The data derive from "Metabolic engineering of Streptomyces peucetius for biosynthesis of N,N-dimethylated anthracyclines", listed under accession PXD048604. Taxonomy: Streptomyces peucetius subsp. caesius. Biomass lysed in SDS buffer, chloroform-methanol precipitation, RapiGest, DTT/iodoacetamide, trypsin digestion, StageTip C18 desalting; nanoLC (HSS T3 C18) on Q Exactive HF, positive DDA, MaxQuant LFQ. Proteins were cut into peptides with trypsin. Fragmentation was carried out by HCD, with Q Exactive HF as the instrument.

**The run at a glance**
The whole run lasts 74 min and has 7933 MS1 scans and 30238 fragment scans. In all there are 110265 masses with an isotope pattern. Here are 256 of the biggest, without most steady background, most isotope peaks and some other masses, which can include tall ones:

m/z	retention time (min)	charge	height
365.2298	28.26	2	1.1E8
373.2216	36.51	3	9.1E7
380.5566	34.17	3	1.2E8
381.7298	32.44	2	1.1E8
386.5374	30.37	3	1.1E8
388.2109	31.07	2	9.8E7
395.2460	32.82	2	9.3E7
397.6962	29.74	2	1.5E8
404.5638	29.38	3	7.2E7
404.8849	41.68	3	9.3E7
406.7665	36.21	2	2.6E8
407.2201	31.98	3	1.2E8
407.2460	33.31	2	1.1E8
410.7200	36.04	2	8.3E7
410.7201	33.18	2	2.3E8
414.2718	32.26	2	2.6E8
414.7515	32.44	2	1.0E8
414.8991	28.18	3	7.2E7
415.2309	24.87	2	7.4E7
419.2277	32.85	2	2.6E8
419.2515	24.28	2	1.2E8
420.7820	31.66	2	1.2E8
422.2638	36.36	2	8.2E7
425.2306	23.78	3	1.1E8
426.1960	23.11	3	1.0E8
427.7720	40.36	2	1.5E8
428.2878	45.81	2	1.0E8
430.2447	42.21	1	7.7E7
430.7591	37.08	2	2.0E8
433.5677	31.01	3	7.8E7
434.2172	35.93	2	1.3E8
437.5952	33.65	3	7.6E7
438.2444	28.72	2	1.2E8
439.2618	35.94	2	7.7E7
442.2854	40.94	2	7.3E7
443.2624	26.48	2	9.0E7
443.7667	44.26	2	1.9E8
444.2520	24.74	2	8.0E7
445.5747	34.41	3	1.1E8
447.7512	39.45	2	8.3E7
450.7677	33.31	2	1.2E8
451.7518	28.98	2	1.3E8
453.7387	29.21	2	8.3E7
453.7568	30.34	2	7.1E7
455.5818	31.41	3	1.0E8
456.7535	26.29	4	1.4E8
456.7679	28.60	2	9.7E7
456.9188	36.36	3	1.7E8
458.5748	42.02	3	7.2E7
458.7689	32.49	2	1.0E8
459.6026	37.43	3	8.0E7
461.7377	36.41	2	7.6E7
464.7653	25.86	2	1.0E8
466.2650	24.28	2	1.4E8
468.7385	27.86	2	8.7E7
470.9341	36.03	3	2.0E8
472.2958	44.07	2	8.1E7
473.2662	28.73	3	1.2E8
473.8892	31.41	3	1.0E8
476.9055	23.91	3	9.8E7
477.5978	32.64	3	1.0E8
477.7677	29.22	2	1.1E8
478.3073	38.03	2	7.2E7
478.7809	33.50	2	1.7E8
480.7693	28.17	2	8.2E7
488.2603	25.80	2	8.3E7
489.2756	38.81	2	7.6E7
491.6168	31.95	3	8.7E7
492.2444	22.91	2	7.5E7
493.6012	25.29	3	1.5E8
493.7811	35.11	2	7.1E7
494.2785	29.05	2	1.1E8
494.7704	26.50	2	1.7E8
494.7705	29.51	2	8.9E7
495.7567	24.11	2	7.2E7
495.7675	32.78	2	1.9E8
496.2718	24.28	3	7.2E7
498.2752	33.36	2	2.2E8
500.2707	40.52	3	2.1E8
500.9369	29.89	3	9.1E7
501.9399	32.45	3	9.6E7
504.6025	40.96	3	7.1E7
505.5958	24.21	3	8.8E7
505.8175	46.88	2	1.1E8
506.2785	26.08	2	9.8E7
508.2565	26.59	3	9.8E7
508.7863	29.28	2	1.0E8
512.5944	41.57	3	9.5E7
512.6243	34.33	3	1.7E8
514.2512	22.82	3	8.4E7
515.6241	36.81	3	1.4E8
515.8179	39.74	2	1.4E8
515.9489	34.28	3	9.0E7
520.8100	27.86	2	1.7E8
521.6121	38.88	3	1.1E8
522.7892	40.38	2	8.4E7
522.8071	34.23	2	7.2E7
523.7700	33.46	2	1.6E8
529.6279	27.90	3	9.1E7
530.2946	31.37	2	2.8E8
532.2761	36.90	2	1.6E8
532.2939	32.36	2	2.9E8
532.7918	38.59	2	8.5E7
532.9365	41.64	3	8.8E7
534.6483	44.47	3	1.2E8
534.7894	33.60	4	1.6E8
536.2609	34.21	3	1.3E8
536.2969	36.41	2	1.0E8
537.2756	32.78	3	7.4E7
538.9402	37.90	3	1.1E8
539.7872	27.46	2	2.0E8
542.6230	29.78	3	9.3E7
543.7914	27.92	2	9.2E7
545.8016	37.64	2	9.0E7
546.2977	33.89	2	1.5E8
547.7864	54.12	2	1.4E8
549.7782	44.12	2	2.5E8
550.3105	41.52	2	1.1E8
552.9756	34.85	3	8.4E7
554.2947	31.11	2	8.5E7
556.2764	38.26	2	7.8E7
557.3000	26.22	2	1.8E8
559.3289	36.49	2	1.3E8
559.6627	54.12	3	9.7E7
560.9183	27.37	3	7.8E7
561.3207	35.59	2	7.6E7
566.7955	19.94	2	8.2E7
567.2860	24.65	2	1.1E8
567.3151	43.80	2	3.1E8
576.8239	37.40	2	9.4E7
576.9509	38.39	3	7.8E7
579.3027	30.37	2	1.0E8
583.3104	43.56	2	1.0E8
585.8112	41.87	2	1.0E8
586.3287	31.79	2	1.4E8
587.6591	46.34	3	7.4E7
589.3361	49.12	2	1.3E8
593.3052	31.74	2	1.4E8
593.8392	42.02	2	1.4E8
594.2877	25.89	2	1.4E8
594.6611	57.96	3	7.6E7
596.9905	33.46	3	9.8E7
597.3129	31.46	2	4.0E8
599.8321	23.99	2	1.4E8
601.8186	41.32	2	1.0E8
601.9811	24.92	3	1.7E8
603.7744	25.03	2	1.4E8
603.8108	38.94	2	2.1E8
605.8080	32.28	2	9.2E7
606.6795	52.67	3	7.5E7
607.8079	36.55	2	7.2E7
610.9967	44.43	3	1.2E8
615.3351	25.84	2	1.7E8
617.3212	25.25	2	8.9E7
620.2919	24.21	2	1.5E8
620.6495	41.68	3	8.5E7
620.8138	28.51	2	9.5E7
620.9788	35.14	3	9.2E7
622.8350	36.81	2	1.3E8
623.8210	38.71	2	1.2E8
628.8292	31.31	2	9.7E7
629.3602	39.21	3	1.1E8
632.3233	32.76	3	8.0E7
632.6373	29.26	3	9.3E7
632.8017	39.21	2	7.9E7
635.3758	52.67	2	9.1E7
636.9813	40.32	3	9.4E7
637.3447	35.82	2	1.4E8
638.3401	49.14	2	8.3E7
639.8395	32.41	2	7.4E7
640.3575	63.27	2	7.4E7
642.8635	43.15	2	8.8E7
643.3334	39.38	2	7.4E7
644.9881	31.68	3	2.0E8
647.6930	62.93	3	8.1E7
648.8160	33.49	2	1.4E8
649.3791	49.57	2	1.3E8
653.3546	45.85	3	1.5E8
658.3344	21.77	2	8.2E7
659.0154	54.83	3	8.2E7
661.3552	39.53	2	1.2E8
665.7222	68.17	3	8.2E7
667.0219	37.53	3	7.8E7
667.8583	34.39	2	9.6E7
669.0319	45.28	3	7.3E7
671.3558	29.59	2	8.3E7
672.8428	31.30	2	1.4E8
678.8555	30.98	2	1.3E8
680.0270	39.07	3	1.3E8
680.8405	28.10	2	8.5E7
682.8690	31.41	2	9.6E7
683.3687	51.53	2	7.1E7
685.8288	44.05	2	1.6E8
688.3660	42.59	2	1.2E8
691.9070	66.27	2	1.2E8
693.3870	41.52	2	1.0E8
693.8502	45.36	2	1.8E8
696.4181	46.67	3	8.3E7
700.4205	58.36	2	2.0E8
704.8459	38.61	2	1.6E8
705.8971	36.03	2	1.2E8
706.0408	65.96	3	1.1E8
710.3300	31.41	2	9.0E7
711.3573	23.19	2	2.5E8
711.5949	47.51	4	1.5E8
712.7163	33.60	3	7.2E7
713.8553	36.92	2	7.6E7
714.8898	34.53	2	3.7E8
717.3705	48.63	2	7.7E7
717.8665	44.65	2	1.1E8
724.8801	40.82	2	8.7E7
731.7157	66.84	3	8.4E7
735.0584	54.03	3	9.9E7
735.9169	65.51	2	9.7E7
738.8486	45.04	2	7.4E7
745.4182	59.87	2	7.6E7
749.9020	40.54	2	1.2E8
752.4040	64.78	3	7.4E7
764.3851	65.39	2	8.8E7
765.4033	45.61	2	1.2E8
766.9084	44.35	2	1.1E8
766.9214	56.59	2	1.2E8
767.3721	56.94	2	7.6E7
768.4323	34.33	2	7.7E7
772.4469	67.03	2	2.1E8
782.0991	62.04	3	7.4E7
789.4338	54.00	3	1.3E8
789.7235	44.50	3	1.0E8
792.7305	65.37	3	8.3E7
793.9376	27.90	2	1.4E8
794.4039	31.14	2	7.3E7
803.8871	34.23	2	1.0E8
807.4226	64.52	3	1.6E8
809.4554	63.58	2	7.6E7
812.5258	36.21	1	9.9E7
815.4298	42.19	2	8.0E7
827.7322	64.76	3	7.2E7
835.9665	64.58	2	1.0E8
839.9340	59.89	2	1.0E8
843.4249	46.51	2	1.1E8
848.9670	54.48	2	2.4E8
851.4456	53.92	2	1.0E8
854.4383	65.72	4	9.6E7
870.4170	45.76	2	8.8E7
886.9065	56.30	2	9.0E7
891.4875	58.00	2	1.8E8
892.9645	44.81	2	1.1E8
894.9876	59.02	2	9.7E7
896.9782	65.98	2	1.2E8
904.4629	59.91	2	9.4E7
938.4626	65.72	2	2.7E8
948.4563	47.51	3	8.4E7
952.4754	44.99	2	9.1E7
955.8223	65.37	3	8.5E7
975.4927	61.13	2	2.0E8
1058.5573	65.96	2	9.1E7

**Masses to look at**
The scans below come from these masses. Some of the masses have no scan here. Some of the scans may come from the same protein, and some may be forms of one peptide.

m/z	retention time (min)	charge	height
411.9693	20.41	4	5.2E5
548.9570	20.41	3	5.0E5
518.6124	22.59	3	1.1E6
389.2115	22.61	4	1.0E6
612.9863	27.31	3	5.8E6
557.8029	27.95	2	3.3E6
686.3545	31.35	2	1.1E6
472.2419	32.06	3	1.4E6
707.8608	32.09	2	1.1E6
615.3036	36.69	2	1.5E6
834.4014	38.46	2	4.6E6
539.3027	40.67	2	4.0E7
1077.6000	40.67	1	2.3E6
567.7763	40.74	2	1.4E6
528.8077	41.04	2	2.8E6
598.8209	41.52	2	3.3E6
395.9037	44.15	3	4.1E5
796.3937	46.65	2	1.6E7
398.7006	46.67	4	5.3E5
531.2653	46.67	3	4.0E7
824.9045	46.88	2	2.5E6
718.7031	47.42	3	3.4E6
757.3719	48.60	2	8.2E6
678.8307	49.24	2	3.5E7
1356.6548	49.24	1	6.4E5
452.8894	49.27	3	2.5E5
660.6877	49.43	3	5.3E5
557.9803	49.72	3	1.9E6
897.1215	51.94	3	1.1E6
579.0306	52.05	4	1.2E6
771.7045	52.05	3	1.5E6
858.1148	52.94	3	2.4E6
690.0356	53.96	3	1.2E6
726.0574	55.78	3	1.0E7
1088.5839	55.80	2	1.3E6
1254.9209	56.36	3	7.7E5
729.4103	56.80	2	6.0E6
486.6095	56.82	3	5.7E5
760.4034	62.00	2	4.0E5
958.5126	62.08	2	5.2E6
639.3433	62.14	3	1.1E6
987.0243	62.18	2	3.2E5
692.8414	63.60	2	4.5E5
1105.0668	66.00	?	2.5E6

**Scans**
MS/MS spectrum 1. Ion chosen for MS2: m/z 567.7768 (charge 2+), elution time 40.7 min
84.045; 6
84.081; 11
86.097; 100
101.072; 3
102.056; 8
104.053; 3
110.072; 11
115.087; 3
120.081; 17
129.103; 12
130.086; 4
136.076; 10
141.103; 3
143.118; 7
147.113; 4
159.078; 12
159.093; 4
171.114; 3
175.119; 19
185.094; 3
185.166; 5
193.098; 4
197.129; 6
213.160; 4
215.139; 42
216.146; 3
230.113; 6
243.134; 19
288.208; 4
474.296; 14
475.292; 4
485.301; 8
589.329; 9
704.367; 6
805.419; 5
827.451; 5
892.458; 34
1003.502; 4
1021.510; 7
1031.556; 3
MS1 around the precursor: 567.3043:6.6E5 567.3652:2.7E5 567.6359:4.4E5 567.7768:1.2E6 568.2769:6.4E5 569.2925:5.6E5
Fragment ions: no assignments
Assignment: unidentified

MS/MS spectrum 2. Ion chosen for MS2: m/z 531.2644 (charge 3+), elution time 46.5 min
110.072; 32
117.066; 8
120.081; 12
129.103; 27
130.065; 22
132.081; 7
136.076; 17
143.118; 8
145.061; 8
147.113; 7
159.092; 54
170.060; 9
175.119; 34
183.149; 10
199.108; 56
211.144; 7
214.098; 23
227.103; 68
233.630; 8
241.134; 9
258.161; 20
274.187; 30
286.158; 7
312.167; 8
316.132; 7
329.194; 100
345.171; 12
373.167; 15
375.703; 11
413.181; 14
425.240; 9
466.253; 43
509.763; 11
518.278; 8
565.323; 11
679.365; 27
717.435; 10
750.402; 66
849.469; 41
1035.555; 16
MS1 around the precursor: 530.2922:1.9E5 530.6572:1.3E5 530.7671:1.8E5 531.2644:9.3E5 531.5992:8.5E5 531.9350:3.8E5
Fragment ions:
y(1): 175.119
y(3): 329.194
y(4): 466.253
y(4)(2+): 233.630
y(5): 565.323
y(6): 679.365
y(7): 750.402
y(7)(2+): 375.703
y(8): 849.469
y(8)(2+): 425.240
y(9): 1035.555
y(9)(2+): 518.278
b(2): 145.061
y(3)-17: 312.167
y(9)-17(2+): 509.763
a(2): 117.066
internal PE-28: 199.108
internal PE: 227.103
internal WV-28: 258.161
internal WV: 286.158
internal EW: 316.132
internal WW-28: 345.171
internal WW: 373.167
internal PEW: 413.181
Imm-H: 110.072
Imm-W: 159.092
Assignment: GSPEWWVANVHPGR
Chance of being right: 0.99
From: Large ribosomal subunit protein uL16 (rplP, A0ABY6IAK6)

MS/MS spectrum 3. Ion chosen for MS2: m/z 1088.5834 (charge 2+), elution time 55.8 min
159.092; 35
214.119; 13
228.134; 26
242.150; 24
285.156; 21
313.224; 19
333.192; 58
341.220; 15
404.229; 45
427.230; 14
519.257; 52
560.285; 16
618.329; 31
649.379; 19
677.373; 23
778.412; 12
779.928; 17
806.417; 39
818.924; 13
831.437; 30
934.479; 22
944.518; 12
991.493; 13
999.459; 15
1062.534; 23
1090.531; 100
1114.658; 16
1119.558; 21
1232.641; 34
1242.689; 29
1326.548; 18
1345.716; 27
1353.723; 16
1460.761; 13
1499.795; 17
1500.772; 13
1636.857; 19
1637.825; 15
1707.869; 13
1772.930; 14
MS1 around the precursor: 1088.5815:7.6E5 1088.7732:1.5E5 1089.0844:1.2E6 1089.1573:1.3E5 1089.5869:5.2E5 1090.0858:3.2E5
Fragment ions:
y(2): 333.192
y(3): 404.229
y(4): 519.257
y(5): 618.329
y(7): 831.437
y(8): 944.518
y(12): 1242.689
y(14): 1499.795
y(15): 1636.857
y(15)(2+): 818.924
y(16): 1707.869
b(3): 242.150
b(4): 341.220
b(7): 677.373
b(8): 806.417
b(9): 934.479
b(10): 991.493
b(11): 1062.534
b(12): 1119.558
b(12)(2+): 560.285
b(13): 1232.641
b(14): 1345.716
b(16)(2+): 779.928
b(18): 1772.930
y(13)-17: 1353.723
a(4): 313.224
a(7): 649.379
internal NV: 214.119
internal VQ: 228.134
internal GVQ: 285.156
Imm-W: 159.092
Assignment: IAGVQAHEQGAGLINVVDAWK
Chance of being right: 0.99

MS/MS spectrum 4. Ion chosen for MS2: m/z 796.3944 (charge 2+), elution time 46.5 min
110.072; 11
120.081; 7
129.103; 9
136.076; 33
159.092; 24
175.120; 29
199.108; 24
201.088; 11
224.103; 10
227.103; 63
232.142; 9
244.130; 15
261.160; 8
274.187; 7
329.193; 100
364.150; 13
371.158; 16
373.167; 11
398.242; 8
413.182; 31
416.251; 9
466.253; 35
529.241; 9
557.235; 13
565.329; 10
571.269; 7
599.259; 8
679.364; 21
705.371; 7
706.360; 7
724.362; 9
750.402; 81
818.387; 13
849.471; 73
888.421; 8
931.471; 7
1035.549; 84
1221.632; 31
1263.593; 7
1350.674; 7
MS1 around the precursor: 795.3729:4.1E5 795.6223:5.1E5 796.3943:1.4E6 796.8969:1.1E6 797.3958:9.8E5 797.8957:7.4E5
The same neutral mass as scan 2, at another charge and at about the same time. Recurring here: scan 2's y(1), y(3), y(4), y(6), y(7), y(8) and y(9).
Fragment ions:
y(1): 175.120
y(2): 232.142
y(3): 329.193
y(4): 466.253
y(6): 679.364
y(7): 750.402
y(8): 849.471
y(9): 1035.549
y(10): 1221.632
y(11): 1350.674
y(12)(2+): 724.362
b(4): 371.158
b(5): 557.235
b(11): 1263.593
b(3)-18: 224.103
a(5): 529.241
internal PE-28: 199.108
internal PE: 227.103
internal WW: 373.167
internal PEW: 413.182
internal PEWW: 599.259
Imm-H: 110.072
Imm-W: 159.092
Assignment: GSPEWWVANVHPGR
Chance of being right: 0.99
From: Large ribosomal subunit protein uL16 (rplP, A0ABY6IAK6)
Likely also present: AEYIWIDGTEPTAK (2+), giving b(2) 201.088, b(3) 364.150, y(4) 416.251, y(8) 818.387, y(9) 931.471

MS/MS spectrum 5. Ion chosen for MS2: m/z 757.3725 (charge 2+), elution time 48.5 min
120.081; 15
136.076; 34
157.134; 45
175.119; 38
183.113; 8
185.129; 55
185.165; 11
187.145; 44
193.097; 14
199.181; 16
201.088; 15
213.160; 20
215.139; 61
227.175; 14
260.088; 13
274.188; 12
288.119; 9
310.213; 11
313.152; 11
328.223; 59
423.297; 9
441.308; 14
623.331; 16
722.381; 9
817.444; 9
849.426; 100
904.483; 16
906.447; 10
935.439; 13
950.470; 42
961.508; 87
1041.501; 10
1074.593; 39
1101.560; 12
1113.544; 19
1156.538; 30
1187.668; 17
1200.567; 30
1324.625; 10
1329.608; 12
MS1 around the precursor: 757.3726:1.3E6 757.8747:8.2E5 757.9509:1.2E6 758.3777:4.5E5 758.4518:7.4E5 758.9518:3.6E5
Fragment ions:
y(1): 175.119
y(2): 274.188
y(4): 623.331
y(6): 849.426
y(7): 950.470
y(8): 1113.544
y(9): 1200.567
y(10): 1329.608
b(2): 185.129
a(2): 157.134
internal AE: 201.088
internal AES: 288.119
Imm-Y: 136.076
Assignment: LAESYTPEYWVR
Chance of being right: 0.99

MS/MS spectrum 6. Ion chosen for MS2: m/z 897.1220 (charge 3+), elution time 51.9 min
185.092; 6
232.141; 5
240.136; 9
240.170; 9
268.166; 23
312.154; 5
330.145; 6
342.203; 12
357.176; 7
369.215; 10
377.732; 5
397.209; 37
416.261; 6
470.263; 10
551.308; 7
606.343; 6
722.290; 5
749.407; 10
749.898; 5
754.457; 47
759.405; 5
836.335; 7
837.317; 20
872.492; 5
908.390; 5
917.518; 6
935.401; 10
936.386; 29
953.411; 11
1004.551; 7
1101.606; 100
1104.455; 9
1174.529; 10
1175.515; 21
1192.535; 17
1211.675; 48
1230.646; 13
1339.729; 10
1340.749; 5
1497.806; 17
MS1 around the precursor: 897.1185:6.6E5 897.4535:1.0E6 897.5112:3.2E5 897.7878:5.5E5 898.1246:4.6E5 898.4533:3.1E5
Fragment ions:
y(2): 232.141
y(4): 416.261
y(8): 754.457
y(8)(2+): 377.732
y(9): 917.518
y(10): 1004.551
y(11): 1101.606
y(11)(2+): 551.308
y(12): 1230.646
y(15): 1497.806
y(15)(2+): 749.407
b(9): 953.411
b(12): 1192.535
y(8)-17(2+): 369.215
b(7)-17: 722.290
b(8)-18: 836.335
b(8)-17: 837.317
b(9)-18: 935.401
b(9)-17: 936.386
b(12)-18: 1174.529
b(12)-17: 1175.515
internal PS: 185.092
internal PAA: 240.136
internal VPA: 268.166
internal DVP: 312.154
internal PGLE: 397.209
Assignment: QPFHGGDDVPAAPGLEPSYPAGLAIGR
Chance of being right: 0.90

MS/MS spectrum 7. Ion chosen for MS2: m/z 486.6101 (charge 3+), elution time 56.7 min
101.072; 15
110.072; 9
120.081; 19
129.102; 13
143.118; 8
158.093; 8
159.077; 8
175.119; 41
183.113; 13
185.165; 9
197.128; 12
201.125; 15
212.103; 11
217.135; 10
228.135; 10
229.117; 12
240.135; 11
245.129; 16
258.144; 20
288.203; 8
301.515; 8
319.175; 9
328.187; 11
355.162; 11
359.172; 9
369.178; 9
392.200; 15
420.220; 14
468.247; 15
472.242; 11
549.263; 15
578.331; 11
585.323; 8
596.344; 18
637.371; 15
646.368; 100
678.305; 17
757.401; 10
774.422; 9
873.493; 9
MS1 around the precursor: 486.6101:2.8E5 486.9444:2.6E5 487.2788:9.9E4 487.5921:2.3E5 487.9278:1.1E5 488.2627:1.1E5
Fragment ions:
y(1): 175.119
y(2): 288.203
y(5): 646.368
y(6): 774.422
y(7): 873.493
b(2): 229.117
b(3): 328.187
b(6): 585.323
y(1)-17: 158.093
y(6)-17: 757.401
b(5)-18: 468.247
a(2): 201.125
internal SA: 159.077
internal PN: 212.103
internal VQ: 228.135
internal VSA-18: 240.135
internal VSA: 258.144
internal PNF: 359.172
Imm-Q: 101.072
Imm-F: 120.081
Assignment: LDVSAVVQPNFLR
Chance of being right: 0.99

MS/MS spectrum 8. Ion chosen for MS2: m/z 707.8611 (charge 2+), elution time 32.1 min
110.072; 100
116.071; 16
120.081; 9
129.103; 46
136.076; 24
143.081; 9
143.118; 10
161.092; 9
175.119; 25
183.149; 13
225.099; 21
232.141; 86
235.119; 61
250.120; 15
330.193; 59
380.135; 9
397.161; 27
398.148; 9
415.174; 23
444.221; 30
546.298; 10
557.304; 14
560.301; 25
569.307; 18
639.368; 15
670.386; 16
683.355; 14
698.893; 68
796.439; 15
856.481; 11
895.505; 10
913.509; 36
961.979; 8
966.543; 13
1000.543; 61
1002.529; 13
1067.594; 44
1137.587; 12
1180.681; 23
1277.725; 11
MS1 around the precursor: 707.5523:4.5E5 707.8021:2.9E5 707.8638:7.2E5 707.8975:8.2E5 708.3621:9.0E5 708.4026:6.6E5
Fragment ions:
y(1): 175.119
y(2): 232.141
y(4): 444.221
y(5): 557.304
y(6): 670.386
y(8): 856.481
y(9): 913.509
y(10): 1000.543
y(11): 1137.587
y(11)(2+): 569.307
b(3): 415.174
y(9)-18: 895.505
y(11)-18(2+): 560.301
b(3)-18: 397.161
b(3)-17: 398.148
a(2): 250.120
internal HS: 225.099
Imm-H: 110.072
Imm-Y: 136.076
Assignment: NYHSGSVLLPDGR
Chance of being right: 0.99

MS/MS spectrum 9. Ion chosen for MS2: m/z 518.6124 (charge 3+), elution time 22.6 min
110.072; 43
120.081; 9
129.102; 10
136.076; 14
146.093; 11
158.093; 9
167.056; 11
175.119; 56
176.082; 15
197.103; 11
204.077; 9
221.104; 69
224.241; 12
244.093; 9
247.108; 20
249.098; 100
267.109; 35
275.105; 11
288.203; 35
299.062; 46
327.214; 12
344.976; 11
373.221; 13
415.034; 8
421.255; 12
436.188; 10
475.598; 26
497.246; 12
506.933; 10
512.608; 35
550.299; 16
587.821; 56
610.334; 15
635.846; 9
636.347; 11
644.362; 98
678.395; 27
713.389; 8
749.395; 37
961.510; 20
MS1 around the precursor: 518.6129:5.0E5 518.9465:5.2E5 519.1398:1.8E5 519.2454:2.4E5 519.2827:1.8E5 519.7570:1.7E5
Fragment ions:
y(1): 175.119
y(3): 421.255
y(4): 550.299
y(5): 678.395
y(8): 961.510
y(10)(2+): 587.821
y(11)(2+): 644.362
y(12)(3+): 475.598
b(2): 267.109
y(1)-17: 158.093
y(11)-17(2+): 635.846
b(2)-18: 249.098
p-18(3+): 512.608
internal LGR: 327.214
Imm-H: 110.072
Imm-F: 120.081
y(11)-17(2+)+i: 636.347
Assignment: EHLGRPADKEFVR
Chance of being right: 0.99

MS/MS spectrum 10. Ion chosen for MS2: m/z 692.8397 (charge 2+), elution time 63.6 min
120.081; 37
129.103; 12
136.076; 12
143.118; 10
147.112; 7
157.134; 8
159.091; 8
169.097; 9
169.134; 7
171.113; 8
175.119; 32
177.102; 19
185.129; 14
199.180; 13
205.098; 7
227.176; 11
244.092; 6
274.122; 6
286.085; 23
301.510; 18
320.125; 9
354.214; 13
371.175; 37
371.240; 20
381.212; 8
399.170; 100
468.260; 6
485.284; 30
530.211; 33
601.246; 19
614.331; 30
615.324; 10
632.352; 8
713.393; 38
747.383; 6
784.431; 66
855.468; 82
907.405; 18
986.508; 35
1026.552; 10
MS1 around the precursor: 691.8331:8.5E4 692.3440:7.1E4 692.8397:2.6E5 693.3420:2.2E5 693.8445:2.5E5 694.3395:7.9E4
Fragment ions:
y(1): 175.119
y(3): 371.240
y(4): 485.284
y(5): 614.331
y(6): 713.393
y(7): 784.431
y(8): 855.468
y(9): 986.508
b(3): 286.085
b(4): 399.170
b(5): 530.211
b(6): 601.246
y(3)-17: 354.214
y(4)-17: 468.260
a(4): 371.175
internal AV-28: 143.118
internal AL-28: 157.134
internal AV: 171.113
internal AL: 185.129
internal EN: 244.092
internal MAA: 274.122
Assignment: C[+39.9949]AALMAAVENPVR
Chance of being right: 0.70

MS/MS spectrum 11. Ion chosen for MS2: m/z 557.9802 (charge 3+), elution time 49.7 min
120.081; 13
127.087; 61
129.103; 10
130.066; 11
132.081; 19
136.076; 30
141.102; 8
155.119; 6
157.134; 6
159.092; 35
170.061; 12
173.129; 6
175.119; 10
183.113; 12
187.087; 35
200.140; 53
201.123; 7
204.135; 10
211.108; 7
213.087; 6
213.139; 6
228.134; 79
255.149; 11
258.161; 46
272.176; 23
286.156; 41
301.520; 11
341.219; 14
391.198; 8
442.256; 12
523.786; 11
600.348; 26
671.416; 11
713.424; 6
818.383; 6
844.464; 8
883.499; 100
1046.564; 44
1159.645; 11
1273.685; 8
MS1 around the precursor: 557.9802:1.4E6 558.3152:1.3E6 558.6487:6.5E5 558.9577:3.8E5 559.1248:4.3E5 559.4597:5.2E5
Fragment ions: no assignments
Assignment: unassigned

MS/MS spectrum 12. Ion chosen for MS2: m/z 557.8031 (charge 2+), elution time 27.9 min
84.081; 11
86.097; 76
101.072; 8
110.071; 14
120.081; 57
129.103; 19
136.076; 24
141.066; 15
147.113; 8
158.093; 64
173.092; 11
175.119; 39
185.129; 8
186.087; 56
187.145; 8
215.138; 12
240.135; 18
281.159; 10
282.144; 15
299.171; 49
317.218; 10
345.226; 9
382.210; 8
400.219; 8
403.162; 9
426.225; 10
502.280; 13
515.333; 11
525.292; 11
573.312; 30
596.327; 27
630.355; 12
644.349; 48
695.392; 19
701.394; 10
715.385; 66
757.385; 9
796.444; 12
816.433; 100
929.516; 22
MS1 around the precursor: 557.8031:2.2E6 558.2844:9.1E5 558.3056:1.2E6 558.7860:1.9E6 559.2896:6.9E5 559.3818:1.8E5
Fragment ions:
y(1): 175.119
y(5): 573.312
y(6): 644.349
y(7): 715.385
y(8): 816.433
y(9): 929.516
b(2): 186.087
b(3): 299.171
b(4): 400.219
b(3)-18: 281.159
b(3)-17: 282.144
b(4)-18: 382.210
a(2): 158.093
internal TA: 173.092
internal AL: 185.129
internal LT-28: 187.145
internal LT: 215.138
Imm-L/I: 86.097
Imm-Q: 101.072
Assignment: NALTAAAQQAR
Chance of being right: 0.99
From: histidine kinase (OGH68_24765, A0ABY6IBI3)
Likely also present: EATNADAVLGR (2+), giving y(3) 345.226, y(5) 515.333, y(6) 630.355, y(7) 701.394

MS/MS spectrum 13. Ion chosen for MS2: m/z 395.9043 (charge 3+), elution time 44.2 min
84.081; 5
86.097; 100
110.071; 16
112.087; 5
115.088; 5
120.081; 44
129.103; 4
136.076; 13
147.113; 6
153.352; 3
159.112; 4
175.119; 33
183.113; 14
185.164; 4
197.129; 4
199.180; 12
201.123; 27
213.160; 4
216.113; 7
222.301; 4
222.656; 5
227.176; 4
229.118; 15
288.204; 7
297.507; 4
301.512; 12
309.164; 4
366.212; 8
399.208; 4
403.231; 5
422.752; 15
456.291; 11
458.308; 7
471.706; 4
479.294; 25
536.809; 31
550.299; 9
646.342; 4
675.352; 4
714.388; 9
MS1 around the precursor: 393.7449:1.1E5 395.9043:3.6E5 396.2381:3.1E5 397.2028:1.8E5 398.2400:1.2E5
Fragment ions:
y(1): 175.119
y(3)(2+): 222.656
y(6)(2+): 366.212
y(7)(2+): 422.752
y(8)(2+): 479.294
y(9)(2+): 536.809
b(2): 229.118
y(6)-17: 714.388
a(2): 201.123
internal LL-28: 199.180
internal LL: 227.176
Imm-L/I: 86.097
Imm-R-17: 112.087
Assignment: IDLLSAELRR
Chance of being right: 0.99
From: Uncharacterized protein (OGH68_12150, A0ABY6I598)

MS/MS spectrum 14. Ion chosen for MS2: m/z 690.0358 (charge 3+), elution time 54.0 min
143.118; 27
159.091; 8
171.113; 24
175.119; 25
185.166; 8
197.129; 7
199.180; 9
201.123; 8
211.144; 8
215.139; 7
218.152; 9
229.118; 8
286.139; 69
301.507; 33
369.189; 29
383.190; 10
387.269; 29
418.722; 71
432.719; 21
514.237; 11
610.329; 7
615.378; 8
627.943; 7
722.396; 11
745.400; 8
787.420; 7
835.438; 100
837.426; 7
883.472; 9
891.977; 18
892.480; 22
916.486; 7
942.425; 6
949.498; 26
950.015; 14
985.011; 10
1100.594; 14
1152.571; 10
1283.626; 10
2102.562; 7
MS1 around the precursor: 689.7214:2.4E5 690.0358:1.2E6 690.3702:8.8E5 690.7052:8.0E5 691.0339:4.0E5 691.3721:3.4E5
Fragment ions:
y(1): 175.119
y(3): 387.269
y(5): 615.378
y(12)(2+): 722.396
y(14)(2+): 835.438
y(15)(2+): 891.977
y(16)(2+): 949.498
y(17)(2+): 985.011
b(2): 171.113
b(3): 286.139
y(15)-17(2+): 883.472
a(2): 143.118
internal DL-28: 201.123
internal LP: 211.144
internal DL: 229.118
y(15)(2+)+i: 892.480
Assignment: VADLPESEREEVVLDLVR
Chance of being right: 0.90

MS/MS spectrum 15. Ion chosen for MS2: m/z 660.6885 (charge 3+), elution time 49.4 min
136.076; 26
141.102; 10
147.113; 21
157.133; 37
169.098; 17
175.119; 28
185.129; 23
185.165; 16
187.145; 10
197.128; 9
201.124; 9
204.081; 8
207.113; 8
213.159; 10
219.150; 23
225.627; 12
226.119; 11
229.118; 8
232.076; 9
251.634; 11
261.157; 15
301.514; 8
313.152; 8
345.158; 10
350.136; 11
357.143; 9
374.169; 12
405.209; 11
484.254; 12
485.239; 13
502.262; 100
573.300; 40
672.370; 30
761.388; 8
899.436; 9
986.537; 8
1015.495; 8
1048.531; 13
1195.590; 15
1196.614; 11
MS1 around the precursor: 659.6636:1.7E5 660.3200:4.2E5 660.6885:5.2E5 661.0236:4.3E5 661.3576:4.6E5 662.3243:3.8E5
Fragment ions:
y(1): 147.113
y(2): 261.157
y(4): 405.209
y(5): 502.262
y(5)(2+): 251.634
y(6): 573.300
y(7): 672.370
b(2): 185.129
b(9): 1048.531
b(10): 1195.590
y(5)-18: 484.254
y(5)-17: 485.239
a(2): 157.133
internal AP-28: 141.102
internal AP: 169.098
internal IV-28: 185.165
internal LD-28: 201.124
internal IV: 213.159
internal APG: 226.119
internal LD: 229.118
internal APGS: 313.152
Imm-Y: 136.076
Assignment: ALLDENKYTFIVAPGSNK
Chance of being right: 0.99
From: Large ribosomal subunit protein uL23 (rplW, A0ABY6IDU2)

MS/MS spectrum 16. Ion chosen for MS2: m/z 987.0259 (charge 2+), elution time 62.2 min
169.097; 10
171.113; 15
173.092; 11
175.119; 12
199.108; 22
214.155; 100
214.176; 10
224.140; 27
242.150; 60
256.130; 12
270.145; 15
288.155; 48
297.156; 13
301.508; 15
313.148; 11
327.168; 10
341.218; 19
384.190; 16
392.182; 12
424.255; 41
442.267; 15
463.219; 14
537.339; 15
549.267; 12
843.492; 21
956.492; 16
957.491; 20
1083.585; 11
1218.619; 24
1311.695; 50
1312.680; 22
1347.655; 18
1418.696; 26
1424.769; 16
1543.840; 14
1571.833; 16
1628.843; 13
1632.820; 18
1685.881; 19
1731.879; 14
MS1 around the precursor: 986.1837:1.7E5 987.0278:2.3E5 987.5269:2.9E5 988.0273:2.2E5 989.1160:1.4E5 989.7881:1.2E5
Fragment ions:
y(3): 288.155
y(6): 549.267
y(12): 1218.619
y(13): 1347.655
y(14): 1418.696
y(16): 1632.820
y(17): 1731.879
b(2): 242.150
b(3): 341.218
b(4): 442.267
b(10): 1083.585
b(12): 1311.695
b(13): 1424.769
b(14): 1571.833
b(15): 1628.843
b(16): 1685.881
y(2)-18: 173.092
y(3)-18: 270.145
y(4)-18: 327.168
y(5)-18: 384.190
b(2)-18: 224.140
b(4)-18: 424.255
b(5)-18: 537.339
a(2): 214.155
a(14): 1543.840
internal PT-28: 171.113
internal PT: 199.108
internal GPT: 256.130
internal GGPT: 313.148
Assignment: [+57.0215]-AIVTLAEGDRIDIFGGPTA
Chance of being right: 0.70
From: Large ribosomal subunit protein uL23 (rplW, A0ABY6IDU2), if the peptide is right

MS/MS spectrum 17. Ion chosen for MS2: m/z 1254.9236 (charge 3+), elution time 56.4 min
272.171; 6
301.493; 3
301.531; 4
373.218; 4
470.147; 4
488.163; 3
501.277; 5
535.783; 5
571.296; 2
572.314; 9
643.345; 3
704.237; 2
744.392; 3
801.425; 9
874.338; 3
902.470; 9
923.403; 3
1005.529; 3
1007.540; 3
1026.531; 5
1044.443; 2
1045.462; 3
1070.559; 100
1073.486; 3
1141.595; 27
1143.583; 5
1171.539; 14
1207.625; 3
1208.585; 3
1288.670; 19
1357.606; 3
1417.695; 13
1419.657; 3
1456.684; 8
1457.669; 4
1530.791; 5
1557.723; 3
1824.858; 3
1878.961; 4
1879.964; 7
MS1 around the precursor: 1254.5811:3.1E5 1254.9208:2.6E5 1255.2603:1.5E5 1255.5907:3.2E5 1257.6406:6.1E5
Fragment ions:
y(2): 272.171
y(3): 373.218
y(5): 501.277
y(6): 572.314
y(7): 643.345
y(8): 744.392
y(9): 801.425
y(10): 902.470
y(12): 1070.559
y(12)(2+): 535.783
y(13): 1141.595
y(13)(2+): 571.296
y(14): 1288.670
y(15): 1417.695
y(16): 1530.791
b(11): 1171.539
b(12): 1357.606
b(13): 1456.684
b(14): 1557.723
Assignment: TFSADGEQHVVWVTDAEGDDALEFAPATGTAAGATPR isolated at M+2
Chance of being right: 0.90

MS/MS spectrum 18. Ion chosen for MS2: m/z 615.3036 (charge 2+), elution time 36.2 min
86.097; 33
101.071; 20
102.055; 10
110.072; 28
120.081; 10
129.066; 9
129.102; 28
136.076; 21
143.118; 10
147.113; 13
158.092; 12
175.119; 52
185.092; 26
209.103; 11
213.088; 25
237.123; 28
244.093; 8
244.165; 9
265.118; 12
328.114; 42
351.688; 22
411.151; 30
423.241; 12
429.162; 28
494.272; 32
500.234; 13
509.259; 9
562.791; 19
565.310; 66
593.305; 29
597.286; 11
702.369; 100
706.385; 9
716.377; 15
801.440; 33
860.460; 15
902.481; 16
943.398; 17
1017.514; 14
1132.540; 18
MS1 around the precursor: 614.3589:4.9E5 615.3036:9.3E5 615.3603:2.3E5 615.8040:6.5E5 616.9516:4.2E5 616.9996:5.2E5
Fragment ions:
y(1): 175.119
y(4): 494.272
y(5): 565.310
y(6): 702.369
y(6)(2+): 351.688
y(7): 801.440
y(8): 902.481
y(9): 1017.514
y(9)(2+): 509.259
y(10): 1132.540
b(2): 213.088
b(3): 328.114
b(4): 429.162
y(1)-17: 158.092
b(4)-18: 411.151
a(2): 185.092
internal HA: 209.103
Imm-H: 110.072
Imm-F: 120.081
Assignment: PDDTVHAAFTR
Chance of being right: 0.99

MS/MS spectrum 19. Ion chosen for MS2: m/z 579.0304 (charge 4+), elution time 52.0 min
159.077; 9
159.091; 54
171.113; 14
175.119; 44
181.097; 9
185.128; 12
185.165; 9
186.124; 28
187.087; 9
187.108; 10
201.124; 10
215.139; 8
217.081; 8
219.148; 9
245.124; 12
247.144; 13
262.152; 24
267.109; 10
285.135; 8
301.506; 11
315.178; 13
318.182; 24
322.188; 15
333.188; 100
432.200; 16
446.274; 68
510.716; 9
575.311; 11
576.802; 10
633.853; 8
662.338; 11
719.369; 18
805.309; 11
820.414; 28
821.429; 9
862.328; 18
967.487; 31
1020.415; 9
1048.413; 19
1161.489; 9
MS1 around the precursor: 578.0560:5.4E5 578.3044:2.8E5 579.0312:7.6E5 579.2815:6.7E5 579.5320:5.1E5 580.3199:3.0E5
Fragment ions:
y(1): 175.119
y(2): 262.152
y(3): 333.188
y(4): 446.274
y(5): 575.311
y(6): 662.338
y(7): 719.369
y(8): 820.414
y(9): 967.487
y(11)(2+): 576.802
b(3): 432.200
b(6): 805.309
b(7): 862.328
b(8): 1048.413
b(9): 1161.489
y(2)-17: 245.124
y(3)-18: 315.178
a(8): 1020.415
internal TG: 159.077
internal IG: 171.113
internal IA: 185.128
internal GK: 186.124
internal SE: 217.081
internal HE: 267.109
internal FH: 285.135
Imm-W: 159.091
Assignment: FFHEEDGWIGKFTGSEIASR
Chance of being right: 0.99

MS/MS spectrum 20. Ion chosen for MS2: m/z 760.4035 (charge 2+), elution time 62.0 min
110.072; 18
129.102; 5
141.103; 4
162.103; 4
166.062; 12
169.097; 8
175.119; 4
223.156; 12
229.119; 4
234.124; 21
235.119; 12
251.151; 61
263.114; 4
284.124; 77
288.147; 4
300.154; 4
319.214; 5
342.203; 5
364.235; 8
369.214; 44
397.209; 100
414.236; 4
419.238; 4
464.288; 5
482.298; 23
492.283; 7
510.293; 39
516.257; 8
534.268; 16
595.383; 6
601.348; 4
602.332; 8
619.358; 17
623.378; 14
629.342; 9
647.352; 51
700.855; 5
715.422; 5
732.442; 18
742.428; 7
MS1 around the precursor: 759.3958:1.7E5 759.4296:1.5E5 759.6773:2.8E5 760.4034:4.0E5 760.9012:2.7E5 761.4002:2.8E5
Fragment ions:
y(1): 175.119
Assignment: LAEEFTLEELVAR
Chance of being right: 0.55
Also possible: FSIGEPDRTVSRR (confidence 0.05)
From: Uncharacterized protein (OGH68_12150, A0ABY6I598), if the peptide is right

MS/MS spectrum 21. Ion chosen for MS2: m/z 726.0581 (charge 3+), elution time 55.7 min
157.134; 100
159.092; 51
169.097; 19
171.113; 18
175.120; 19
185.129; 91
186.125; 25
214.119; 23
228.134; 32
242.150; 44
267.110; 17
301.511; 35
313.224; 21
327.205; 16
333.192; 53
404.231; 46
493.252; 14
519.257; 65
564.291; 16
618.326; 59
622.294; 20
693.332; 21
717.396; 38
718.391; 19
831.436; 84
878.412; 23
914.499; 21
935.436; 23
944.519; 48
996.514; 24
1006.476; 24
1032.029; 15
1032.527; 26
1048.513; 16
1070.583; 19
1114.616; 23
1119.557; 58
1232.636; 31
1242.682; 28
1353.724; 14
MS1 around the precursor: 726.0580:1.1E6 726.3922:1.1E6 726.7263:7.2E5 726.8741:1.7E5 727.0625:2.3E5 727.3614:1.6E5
The same neutral mass as scan 3, at another charge and at about the same time. Recurring here: that scan's b(13), y(2), y(3), y(4), y(5), y(7), y(8) and y(12).
Fragment ions:
y(2): 333.192
y(3): 404.231
y(4): 519.257
y(5): 618.326
y(6): 717.396
y(7): 831.436
y(8): 944.519
y(10): 1114.616
y(12): 1242.682
y(19)(2+): 996.514
y(20)(2+): 1032.029
b(2): 185.129
b(3): 242.150
b(12): 1119.557
b(13): 1232.636
y(13)-17: 1353.724
a(2): 157.134
internal GL: 171.113
internal NV-28: 186.125
internal NV: 214.119
internal VQ: 228.134
internal HE: 267.110
internal INV: 327.205
Imm-W: 159.092
y(20)(2+)+i: 1032.527
Assignment: IAGVQAHEQGAGLINVVDAWK
Chance of being right: 0.99

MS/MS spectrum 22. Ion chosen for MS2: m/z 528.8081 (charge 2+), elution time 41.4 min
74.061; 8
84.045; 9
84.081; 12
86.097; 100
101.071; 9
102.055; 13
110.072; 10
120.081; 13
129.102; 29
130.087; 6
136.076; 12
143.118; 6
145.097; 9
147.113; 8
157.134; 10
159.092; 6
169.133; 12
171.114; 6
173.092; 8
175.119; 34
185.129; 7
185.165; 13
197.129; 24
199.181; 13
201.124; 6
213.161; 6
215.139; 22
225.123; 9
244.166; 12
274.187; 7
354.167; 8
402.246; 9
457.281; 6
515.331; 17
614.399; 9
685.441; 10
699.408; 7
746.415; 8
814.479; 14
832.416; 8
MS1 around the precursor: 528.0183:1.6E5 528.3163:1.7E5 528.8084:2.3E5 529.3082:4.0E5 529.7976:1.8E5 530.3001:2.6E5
Fragment ions:
y(1): 175.119
y(2): 274.187
y(3): 402.246
y(4): 515.331
y(5): 614.399
y(6): 685.441
y(7): 814.479
b(2)-18: 225.123
b(3)-18: 354.167
a(1): 102.055
a(2): 215.139
internal AV-28: 143.118
internal AV: 171.114
internal VL-28: 185.165
internal VL: 213.161
Imm-E-18: 84.045
Imm-L/I: 86.097
Imm-Q: 101.071
Assignment: EIEAVLQVR
Chance of being right: 0.99
From: Uncharacterized protein (OGH68_12150, A0ABY6I598)

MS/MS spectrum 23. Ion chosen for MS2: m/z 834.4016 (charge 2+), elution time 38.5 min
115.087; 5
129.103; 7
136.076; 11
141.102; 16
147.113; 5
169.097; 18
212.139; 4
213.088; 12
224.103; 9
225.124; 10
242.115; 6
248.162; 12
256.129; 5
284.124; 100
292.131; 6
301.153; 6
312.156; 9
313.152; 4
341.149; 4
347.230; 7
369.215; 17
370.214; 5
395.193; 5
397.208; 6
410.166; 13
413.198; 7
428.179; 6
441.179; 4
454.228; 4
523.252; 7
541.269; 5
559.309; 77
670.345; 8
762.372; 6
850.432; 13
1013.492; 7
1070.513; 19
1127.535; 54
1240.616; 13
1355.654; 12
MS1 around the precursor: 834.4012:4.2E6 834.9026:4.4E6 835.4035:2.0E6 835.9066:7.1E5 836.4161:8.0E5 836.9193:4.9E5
Fragment ions: no assignments
Assignment: unassigned

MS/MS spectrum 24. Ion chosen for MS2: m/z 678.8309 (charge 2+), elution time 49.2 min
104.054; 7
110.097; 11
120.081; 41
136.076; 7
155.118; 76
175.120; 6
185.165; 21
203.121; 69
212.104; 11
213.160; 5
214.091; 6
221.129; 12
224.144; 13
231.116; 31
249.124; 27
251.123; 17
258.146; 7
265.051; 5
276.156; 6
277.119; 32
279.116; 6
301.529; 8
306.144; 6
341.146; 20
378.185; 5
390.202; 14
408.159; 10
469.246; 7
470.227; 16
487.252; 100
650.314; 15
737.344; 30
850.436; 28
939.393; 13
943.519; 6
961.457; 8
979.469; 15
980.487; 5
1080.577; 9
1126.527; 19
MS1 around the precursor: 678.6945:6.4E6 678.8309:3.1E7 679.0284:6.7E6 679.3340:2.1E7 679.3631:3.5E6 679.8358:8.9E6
Fragment ions:
y(2): 276.156
y(3): 390.202
y(4): 487.252
y(5): 650.314
y(6): 737.344
y(7): 850.436
y(8): 979.469
y(9): 1126.527
b(2): 231.116
b(3): 378.185
y(2)-18: 258.146
y(4)-18: 469.246
y(4)-17: 470.227
y(8)-18: 961.457
a(2): 203.121
internal PN: 212.104
internal FE-28: 249.124
internal MF-28: 251.123
internal FE: 277.119
internal MF: 279.116
internal PNE: 341.146
internal MFE: 408.159
Imm-M: 104.054
Imm-F: 120.081
Imm-Y: 136.076
Assignment: VMFELSYPNEK
Chance of being right: 0.99
From: Large ribosomal subunit protein uL16 (rplP, A0ABY6IAK6)

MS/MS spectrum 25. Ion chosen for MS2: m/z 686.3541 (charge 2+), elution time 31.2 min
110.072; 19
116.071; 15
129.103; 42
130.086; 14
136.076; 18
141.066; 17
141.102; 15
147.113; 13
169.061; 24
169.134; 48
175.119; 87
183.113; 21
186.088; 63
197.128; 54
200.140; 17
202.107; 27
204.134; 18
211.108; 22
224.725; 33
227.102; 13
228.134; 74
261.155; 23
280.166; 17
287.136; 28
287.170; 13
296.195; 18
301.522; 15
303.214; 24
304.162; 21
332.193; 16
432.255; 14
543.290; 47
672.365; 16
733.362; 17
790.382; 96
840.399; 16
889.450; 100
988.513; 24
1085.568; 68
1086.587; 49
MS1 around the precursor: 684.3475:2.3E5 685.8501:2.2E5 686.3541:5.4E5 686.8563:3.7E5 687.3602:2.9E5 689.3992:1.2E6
Fragment ions:
y(1): 175.119
y(2): 303.214
y(3): 432.255
y(5): 733.362
y(6): 790.382
y(7): 889.450
y(8): 988.513
y(9): 1085.568
y(9)(2+): 543.290
b(2): 186.088
b(3): 287.136
b(2)-17: 169.061
internal PV-28: 169.134
internal PV: 197.128
internal PVV: 296.195
Assignment: ANTPVVGWDEKR
Chance of being right: 0.99
From: Adenosine 5'-phosphosulfate reductase (cysH, A0ABY6IES0)

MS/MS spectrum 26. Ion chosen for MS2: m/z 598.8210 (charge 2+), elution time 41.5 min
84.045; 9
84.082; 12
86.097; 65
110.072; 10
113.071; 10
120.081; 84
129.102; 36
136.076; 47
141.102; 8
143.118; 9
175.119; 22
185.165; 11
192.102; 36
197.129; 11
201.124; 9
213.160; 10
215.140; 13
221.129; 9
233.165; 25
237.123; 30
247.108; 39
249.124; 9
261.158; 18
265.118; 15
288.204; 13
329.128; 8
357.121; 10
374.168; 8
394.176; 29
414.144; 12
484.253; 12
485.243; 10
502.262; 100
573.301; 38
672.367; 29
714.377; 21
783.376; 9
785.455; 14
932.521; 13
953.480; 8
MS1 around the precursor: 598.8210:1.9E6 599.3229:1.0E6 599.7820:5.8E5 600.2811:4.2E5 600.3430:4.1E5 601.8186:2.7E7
Compared with scan 15, the neutral mass is about 783.42 Da lighter. Recurring here: that scan's y(2), y(5), y(6) and y(7). Shifted by that mass: scan 15's b(9) to 265.118 (b(2) here).
Fragment ions:
y(2): 261.158
y(5): 502.262
y(6): 573.301
y(7): 672.367
y(8): 785.455
y(9): 932.521
b(2): 265.118
y(1)-18: 129.102
y(5)-18: 484.253
b(2)-18: 247.108
b(3)-18: 394.176
a(2): 237.123
internal IV-28: 185.165
internal IV: 213.160
internal TF-28: 221.129
internal TF: 249.124
Imm-K-17: 84.082
Imm-L/I: 86.097
Imm-F: 120.081
Imm-Y: 136.076
Assignment: YTFIVAPGSNK
Chance of being right: 0.99
From: Large ribosomal subunit protein uL23 (rplW, A0ABY6IDU2)

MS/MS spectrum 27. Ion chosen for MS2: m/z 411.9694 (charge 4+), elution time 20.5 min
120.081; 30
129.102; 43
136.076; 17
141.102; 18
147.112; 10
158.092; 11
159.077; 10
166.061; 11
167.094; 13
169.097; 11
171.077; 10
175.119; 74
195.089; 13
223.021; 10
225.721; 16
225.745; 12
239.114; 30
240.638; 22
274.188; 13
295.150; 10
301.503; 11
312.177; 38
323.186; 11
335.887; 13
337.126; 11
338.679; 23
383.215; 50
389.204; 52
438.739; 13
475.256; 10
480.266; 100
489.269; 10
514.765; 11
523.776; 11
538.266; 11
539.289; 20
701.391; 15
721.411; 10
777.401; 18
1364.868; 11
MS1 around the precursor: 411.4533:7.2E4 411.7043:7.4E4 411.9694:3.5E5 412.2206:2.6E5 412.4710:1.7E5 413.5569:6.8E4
Fragment ions:
y(1): 175.119
y(2): 312.177
y(3): 383.215
y(4): 480.266
y(4)(2+): 240.638
b(2): 239.114
b(7): 777.401
b(7)(2+): 389.204
b(8)(2+): 438.739
y(1)-17: 158.092
y(2)-17: 295.150
b(10)-18(2+): 523.776
internal PA-28: 141.102
internal HG-28: 167.094
internal PA: 169.097
internal HG: 195.089
Assignment: THGRPLDVTSTPAHR
Chance of being right: 0.99

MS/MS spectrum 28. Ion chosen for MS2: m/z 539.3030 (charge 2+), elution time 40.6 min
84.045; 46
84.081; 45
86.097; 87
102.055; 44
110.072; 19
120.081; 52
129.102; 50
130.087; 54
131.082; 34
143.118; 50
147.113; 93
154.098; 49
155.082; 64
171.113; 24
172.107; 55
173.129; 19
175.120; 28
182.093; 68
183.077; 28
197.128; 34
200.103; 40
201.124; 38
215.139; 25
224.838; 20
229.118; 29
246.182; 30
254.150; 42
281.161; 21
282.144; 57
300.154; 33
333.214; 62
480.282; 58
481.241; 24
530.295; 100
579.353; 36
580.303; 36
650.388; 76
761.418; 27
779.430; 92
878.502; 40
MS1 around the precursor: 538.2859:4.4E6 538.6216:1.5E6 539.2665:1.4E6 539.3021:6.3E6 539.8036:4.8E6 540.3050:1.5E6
Fragment ions:
y(1): 147.113
y(2): 246.182
y(3): 333.214
y(4): 480.282
y(5): 579.353
y(6): 650.388
y(7): 779.430
y(8): 878.502
b(2): 200.103
y(1)-18: 129.102
y(1)-17: 130.087
y(7)-18: 761.418
b(2)-18: 182.093
b(2)-17: 183.077
b(3)-18: 281.161
b(3)-17: 282.144
b(5)-18: 481.241
a(2): 172.107
p-18(2+): 530.295
internal AV-28: 143.118
internal AV: 171.113
internal VE-28: 201.124
internal VE: 229.118
internal AVE: 300.154
Imm-E-18: 84.045
Imm-K-17: 84.081
Imm-E: 102.055
Imm-F: 120.081
Assignment: QAVEAVFSVK
Chance of being right: 0.99
From: Large ribosomal subunit protein uL23 (rplW, A0ABY6IDU2)

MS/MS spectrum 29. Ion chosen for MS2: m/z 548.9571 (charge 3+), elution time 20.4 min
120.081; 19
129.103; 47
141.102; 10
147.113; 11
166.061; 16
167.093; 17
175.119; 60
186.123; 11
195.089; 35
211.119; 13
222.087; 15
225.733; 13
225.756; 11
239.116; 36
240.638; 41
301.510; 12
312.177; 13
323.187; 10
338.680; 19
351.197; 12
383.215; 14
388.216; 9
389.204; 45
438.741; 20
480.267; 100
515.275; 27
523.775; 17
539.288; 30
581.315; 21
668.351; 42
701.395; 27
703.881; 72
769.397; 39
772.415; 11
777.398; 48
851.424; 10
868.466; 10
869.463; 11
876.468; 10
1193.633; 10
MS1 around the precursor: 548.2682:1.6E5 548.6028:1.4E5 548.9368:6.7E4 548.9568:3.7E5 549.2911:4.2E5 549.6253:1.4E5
The same neutral mass as scan 27, at another charge and at about the same time. Shared peaks include that scan's b(7), b(7)(2+), b(8)(2+), y(1), y(2), y(3), y(4) and y(4)(2+).
Fragment ions:
y(1): 175.119
y(2): 312.177
y(3): 383.215
y(4): 480.267
y(4)(2+): 240.638
y(5): 581.315
y(6): 668.351
y(7): 769.397
y(8): 868.466
y(11): 1193.633
y(13)(2+): 703.881
y(14)(2+): 772.415
y(14)(3+): 515.275
b(2): 239.116
b(7): 777.398
b(7)(2+): 389.204
b(8): 876.468
b(8)(2+): 438.741
b(10)-18(2+): 523.775
a(2): 211.119
internal HG-28: 167.093
internal HG: 195.089
Assignment: THGRPLDVTSTPAHR
Chance of being right: 0.99

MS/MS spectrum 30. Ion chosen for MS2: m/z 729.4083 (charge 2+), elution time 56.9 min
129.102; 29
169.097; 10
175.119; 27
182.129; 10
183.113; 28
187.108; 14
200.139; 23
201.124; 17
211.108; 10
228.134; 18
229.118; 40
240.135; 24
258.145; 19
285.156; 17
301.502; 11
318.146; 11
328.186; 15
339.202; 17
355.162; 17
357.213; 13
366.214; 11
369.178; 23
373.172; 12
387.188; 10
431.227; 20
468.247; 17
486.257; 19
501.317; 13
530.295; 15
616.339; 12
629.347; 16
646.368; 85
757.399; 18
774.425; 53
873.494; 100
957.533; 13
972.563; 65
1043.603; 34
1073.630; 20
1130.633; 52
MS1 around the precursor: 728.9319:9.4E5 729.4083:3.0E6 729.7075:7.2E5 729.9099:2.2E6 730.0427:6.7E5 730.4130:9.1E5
Same neutral mass as scan 7, at another charge and at about the same time. Shared peaks include that scan's b(2), b(3), y(1), y(5), y(6) and y(7).
Fragment ions:
y(1): 175.119
y(5): 646.368
y(6): 774.425
y(7): 873.494
y(8): 972.563
y(9): 1043.603
y(10): 1130.633
b(2): 229.118
b(3): 328.186
b(5): 486.257
y(5)-17: 629.347
y(6)-17: 757.399
b(2)-18: 211.108
b(5)-18: 468.247
a(2): 201.124
internal VS-18: 169.097
internal VS: 187.108
internal VQ-28: 200.139
internal VQ: 228.134
internal VSA-18: 240.135
internal VSA: 258.145
internal VSAV: 357.213
internal DVSA: 373.172
Assignment: LDVSAVVQPNFLR
Chance of being right: 0.99

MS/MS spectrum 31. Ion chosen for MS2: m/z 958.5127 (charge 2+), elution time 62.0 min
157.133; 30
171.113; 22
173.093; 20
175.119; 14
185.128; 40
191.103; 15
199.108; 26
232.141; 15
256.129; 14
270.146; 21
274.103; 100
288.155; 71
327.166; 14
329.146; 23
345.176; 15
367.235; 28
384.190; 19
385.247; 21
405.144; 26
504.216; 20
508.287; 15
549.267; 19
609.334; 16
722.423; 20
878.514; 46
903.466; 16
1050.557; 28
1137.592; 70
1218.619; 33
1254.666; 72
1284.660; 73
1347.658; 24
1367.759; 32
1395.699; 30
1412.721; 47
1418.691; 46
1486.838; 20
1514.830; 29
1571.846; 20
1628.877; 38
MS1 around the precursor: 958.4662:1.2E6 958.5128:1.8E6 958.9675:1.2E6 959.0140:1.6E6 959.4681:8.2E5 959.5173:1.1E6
Fragment ions:
y(2): 191.103
y(3): 288.155
y(4): 345.176
y(6): 549.267
y(12): 1218.619
y(13): 1347.658
y(14): 1418.691
b(2): 185.128
b(4): 385.247
b(12): 1254.666
b(13): 1367.759
b(14): 1514.830
b(15): 1571.846
b(16): 1628.877
y(2)-18: 173.093
y(3)-18: 270.146
y(4)-18: 327.166
y(5)-18: 384.190
b(4)-18: 367.235
a(2): 157.133
a(14): 1486.838
internal PT-28: 171.113
internal PT: 199.108
internal GPT: 256.129
Assignment: AIVTLAEGDRIDIFGGPTA
Chance of being right: 0.99
From: Large ribosomal subunit protein uL23 (rplW, A0ABY6IDU2)

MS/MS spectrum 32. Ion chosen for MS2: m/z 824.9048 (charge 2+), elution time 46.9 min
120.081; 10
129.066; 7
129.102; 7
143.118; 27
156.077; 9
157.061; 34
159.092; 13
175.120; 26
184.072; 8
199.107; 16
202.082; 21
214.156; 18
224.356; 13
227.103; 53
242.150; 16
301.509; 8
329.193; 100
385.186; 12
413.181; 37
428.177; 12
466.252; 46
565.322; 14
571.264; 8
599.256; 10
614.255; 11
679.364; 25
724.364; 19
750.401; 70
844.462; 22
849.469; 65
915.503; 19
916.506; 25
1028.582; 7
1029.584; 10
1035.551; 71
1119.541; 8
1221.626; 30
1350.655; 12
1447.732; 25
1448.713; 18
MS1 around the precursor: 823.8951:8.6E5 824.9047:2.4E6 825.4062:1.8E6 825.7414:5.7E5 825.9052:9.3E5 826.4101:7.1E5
Relative to scan 4, the neutral mass is about 57.02 Da heavier. Recurring here: that scan's y(3), y(4), y(6), y(7), y(8), y(9), y(10) and y(12)(2+). Shifted by that mass: scan 4's b(4) to 428.177, b(5) to 614.255.
Fragment ions:
y(1): 175.120
y(3): 329.193
y(4): 466.252
y(5): 565.322
y(6): 679.364
y(7): 750.401
y(8): 849.469
y(9): 1035.551
y(10): 1221.626
y(12): 1447.732
y(12)(2+): 724.364
b(2): 202.082
b(4): 428.177
b(5): 614.255
b(2)-18: 184.072
internal PE-28: 199.107
internal PE: 227.103
internal PEW: 413.181
Imm-W: 159.092
Assignment: [+57.0215]-GSPEWWVANVHPGR
Chance of being right: 0.70
From: Large ribosomal subunit protein uL16 (rplP, A0ABY6IAK6), if the peptide is right

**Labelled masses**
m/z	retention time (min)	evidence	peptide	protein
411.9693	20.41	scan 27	THGRPLDVTSTPAHR	-
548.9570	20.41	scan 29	THGRPLDVTSTPAHR	-
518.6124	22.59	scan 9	EHLGRPADKEFVR	-
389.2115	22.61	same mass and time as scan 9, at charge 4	EHLGRPADKEFVR	-
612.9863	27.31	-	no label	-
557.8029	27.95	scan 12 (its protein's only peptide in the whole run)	NALTAAAQQAR	histidine kinase (A0ABY6IBI3) (rests on one peptide)
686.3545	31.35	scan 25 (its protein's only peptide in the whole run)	ANTPVVGWDEKR	cysH (rests on one peptide)
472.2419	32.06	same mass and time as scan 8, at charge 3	NYHSGSVLLPDGR	-
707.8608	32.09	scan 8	NYHSGSVLLPDGR	-
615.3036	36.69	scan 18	PDDTVHAAFTR	-
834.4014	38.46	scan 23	no label	-
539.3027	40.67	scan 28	QAVEAVFSVK	rplW
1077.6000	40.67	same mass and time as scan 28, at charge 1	QAVEAVFSVK	rplW
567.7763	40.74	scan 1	no label	-
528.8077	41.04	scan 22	EIEAVLQVR	Uncharacterized protein (A0ABY6I598)
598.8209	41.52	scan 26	YTFIVAPGSNK	rplW
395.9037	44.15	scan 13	IDLLSAELRR	Uncharacterized protein (A0ABY6I598)
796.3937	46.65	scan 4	GSPEWWVANVHPGR	rplP
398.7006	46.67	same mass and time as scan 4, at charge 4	GSPEWWVANVHPGR	rplP
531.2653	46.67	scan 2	GSPEWWVANVHPGR	rplP
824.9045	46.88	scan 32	[+57.0215]-GSPEWWVANVHPGR (uncertain)	rplP, if the peptide is right
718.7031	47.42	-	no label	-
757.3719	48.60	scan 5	LAESYTPEYWVR	-
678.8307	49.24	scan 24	VMFELSYPNEK	rplP
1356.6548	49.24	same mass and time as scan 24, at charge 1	VMFELSYPNEK	rplP
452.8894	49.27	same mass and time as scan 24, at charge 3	VMFELSYPNEK	rplP
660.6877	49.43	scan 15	ALLDENKYTFIVAPGSNK	rplW
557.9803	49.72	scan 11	no label	-
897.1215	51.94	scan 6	QPFHGGDDVPAAPGLEPSYPAGLAIGR	-
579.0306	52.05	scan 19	FFHEEDGWIGKFTGSEIASR	-
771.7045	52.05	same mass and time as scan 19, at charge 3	FFHEEDGWIGKFTGSEIASR	-
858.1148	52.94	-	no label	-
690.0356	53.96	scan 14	VADLPESEREEVVLDLVR	-
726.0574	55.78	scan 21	IAGVQAHEQGAGLINVVDAWK	-
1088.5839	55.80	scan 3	IAGVQAHEQGAGLINVVDAWK	-
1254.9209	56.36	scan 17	TFSADGEQHVVWVTDAEGDDALEFAPATGTAAGATPR isolated at M+2	-
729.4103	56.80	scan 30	LDVSAVVQPNFLR	-
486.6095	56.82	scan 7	LDVSAVVQPNFLR	-
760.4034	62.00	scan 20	LAEEFTLEELVAR (uncertain)	Uncharacterized protein (A0ABY6I598), if the peptide is right
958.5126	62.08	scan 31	AIVTLAEGDRIDIFGGPTA	rplW
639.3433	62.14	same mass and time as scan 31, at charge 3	AIVTLAEGDRIDIFGGPTA	rplW
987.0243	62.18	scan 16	[+57.0215]-AIVTLAEGDRIDIFGGPTA (uncertain)	rplW, if the peptide is right
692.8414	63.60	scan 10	C[+39.9949]AALMAAVENPVR (uncertain)	-
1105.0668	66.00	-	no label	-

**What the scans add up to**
- Scans 2, 4 and 24: 2 peptides of Large ribosomal subunit protein uL16 (rplP, A0ABY6IAK6). These scans cover residues 88-112 of its 139 residues. Scan 32 may belong here too.
- Scans 13 and 22: 2 peptides of Uncharacterized protein (OGH68_12150, A0ABY6I598). These scans cover residues 175-184 and 259-267 of its 447 residues. Scan 20 may belong here too.
- Scans 15, 26, 28 and 31: 4 peptides of Large ribosomal subunit protein uL23 (rplW, A0ABY6IDU2). These scans cover residues 29-46, 51-60 and 89-107 of its 107 residues. Scan 16 may belong here too.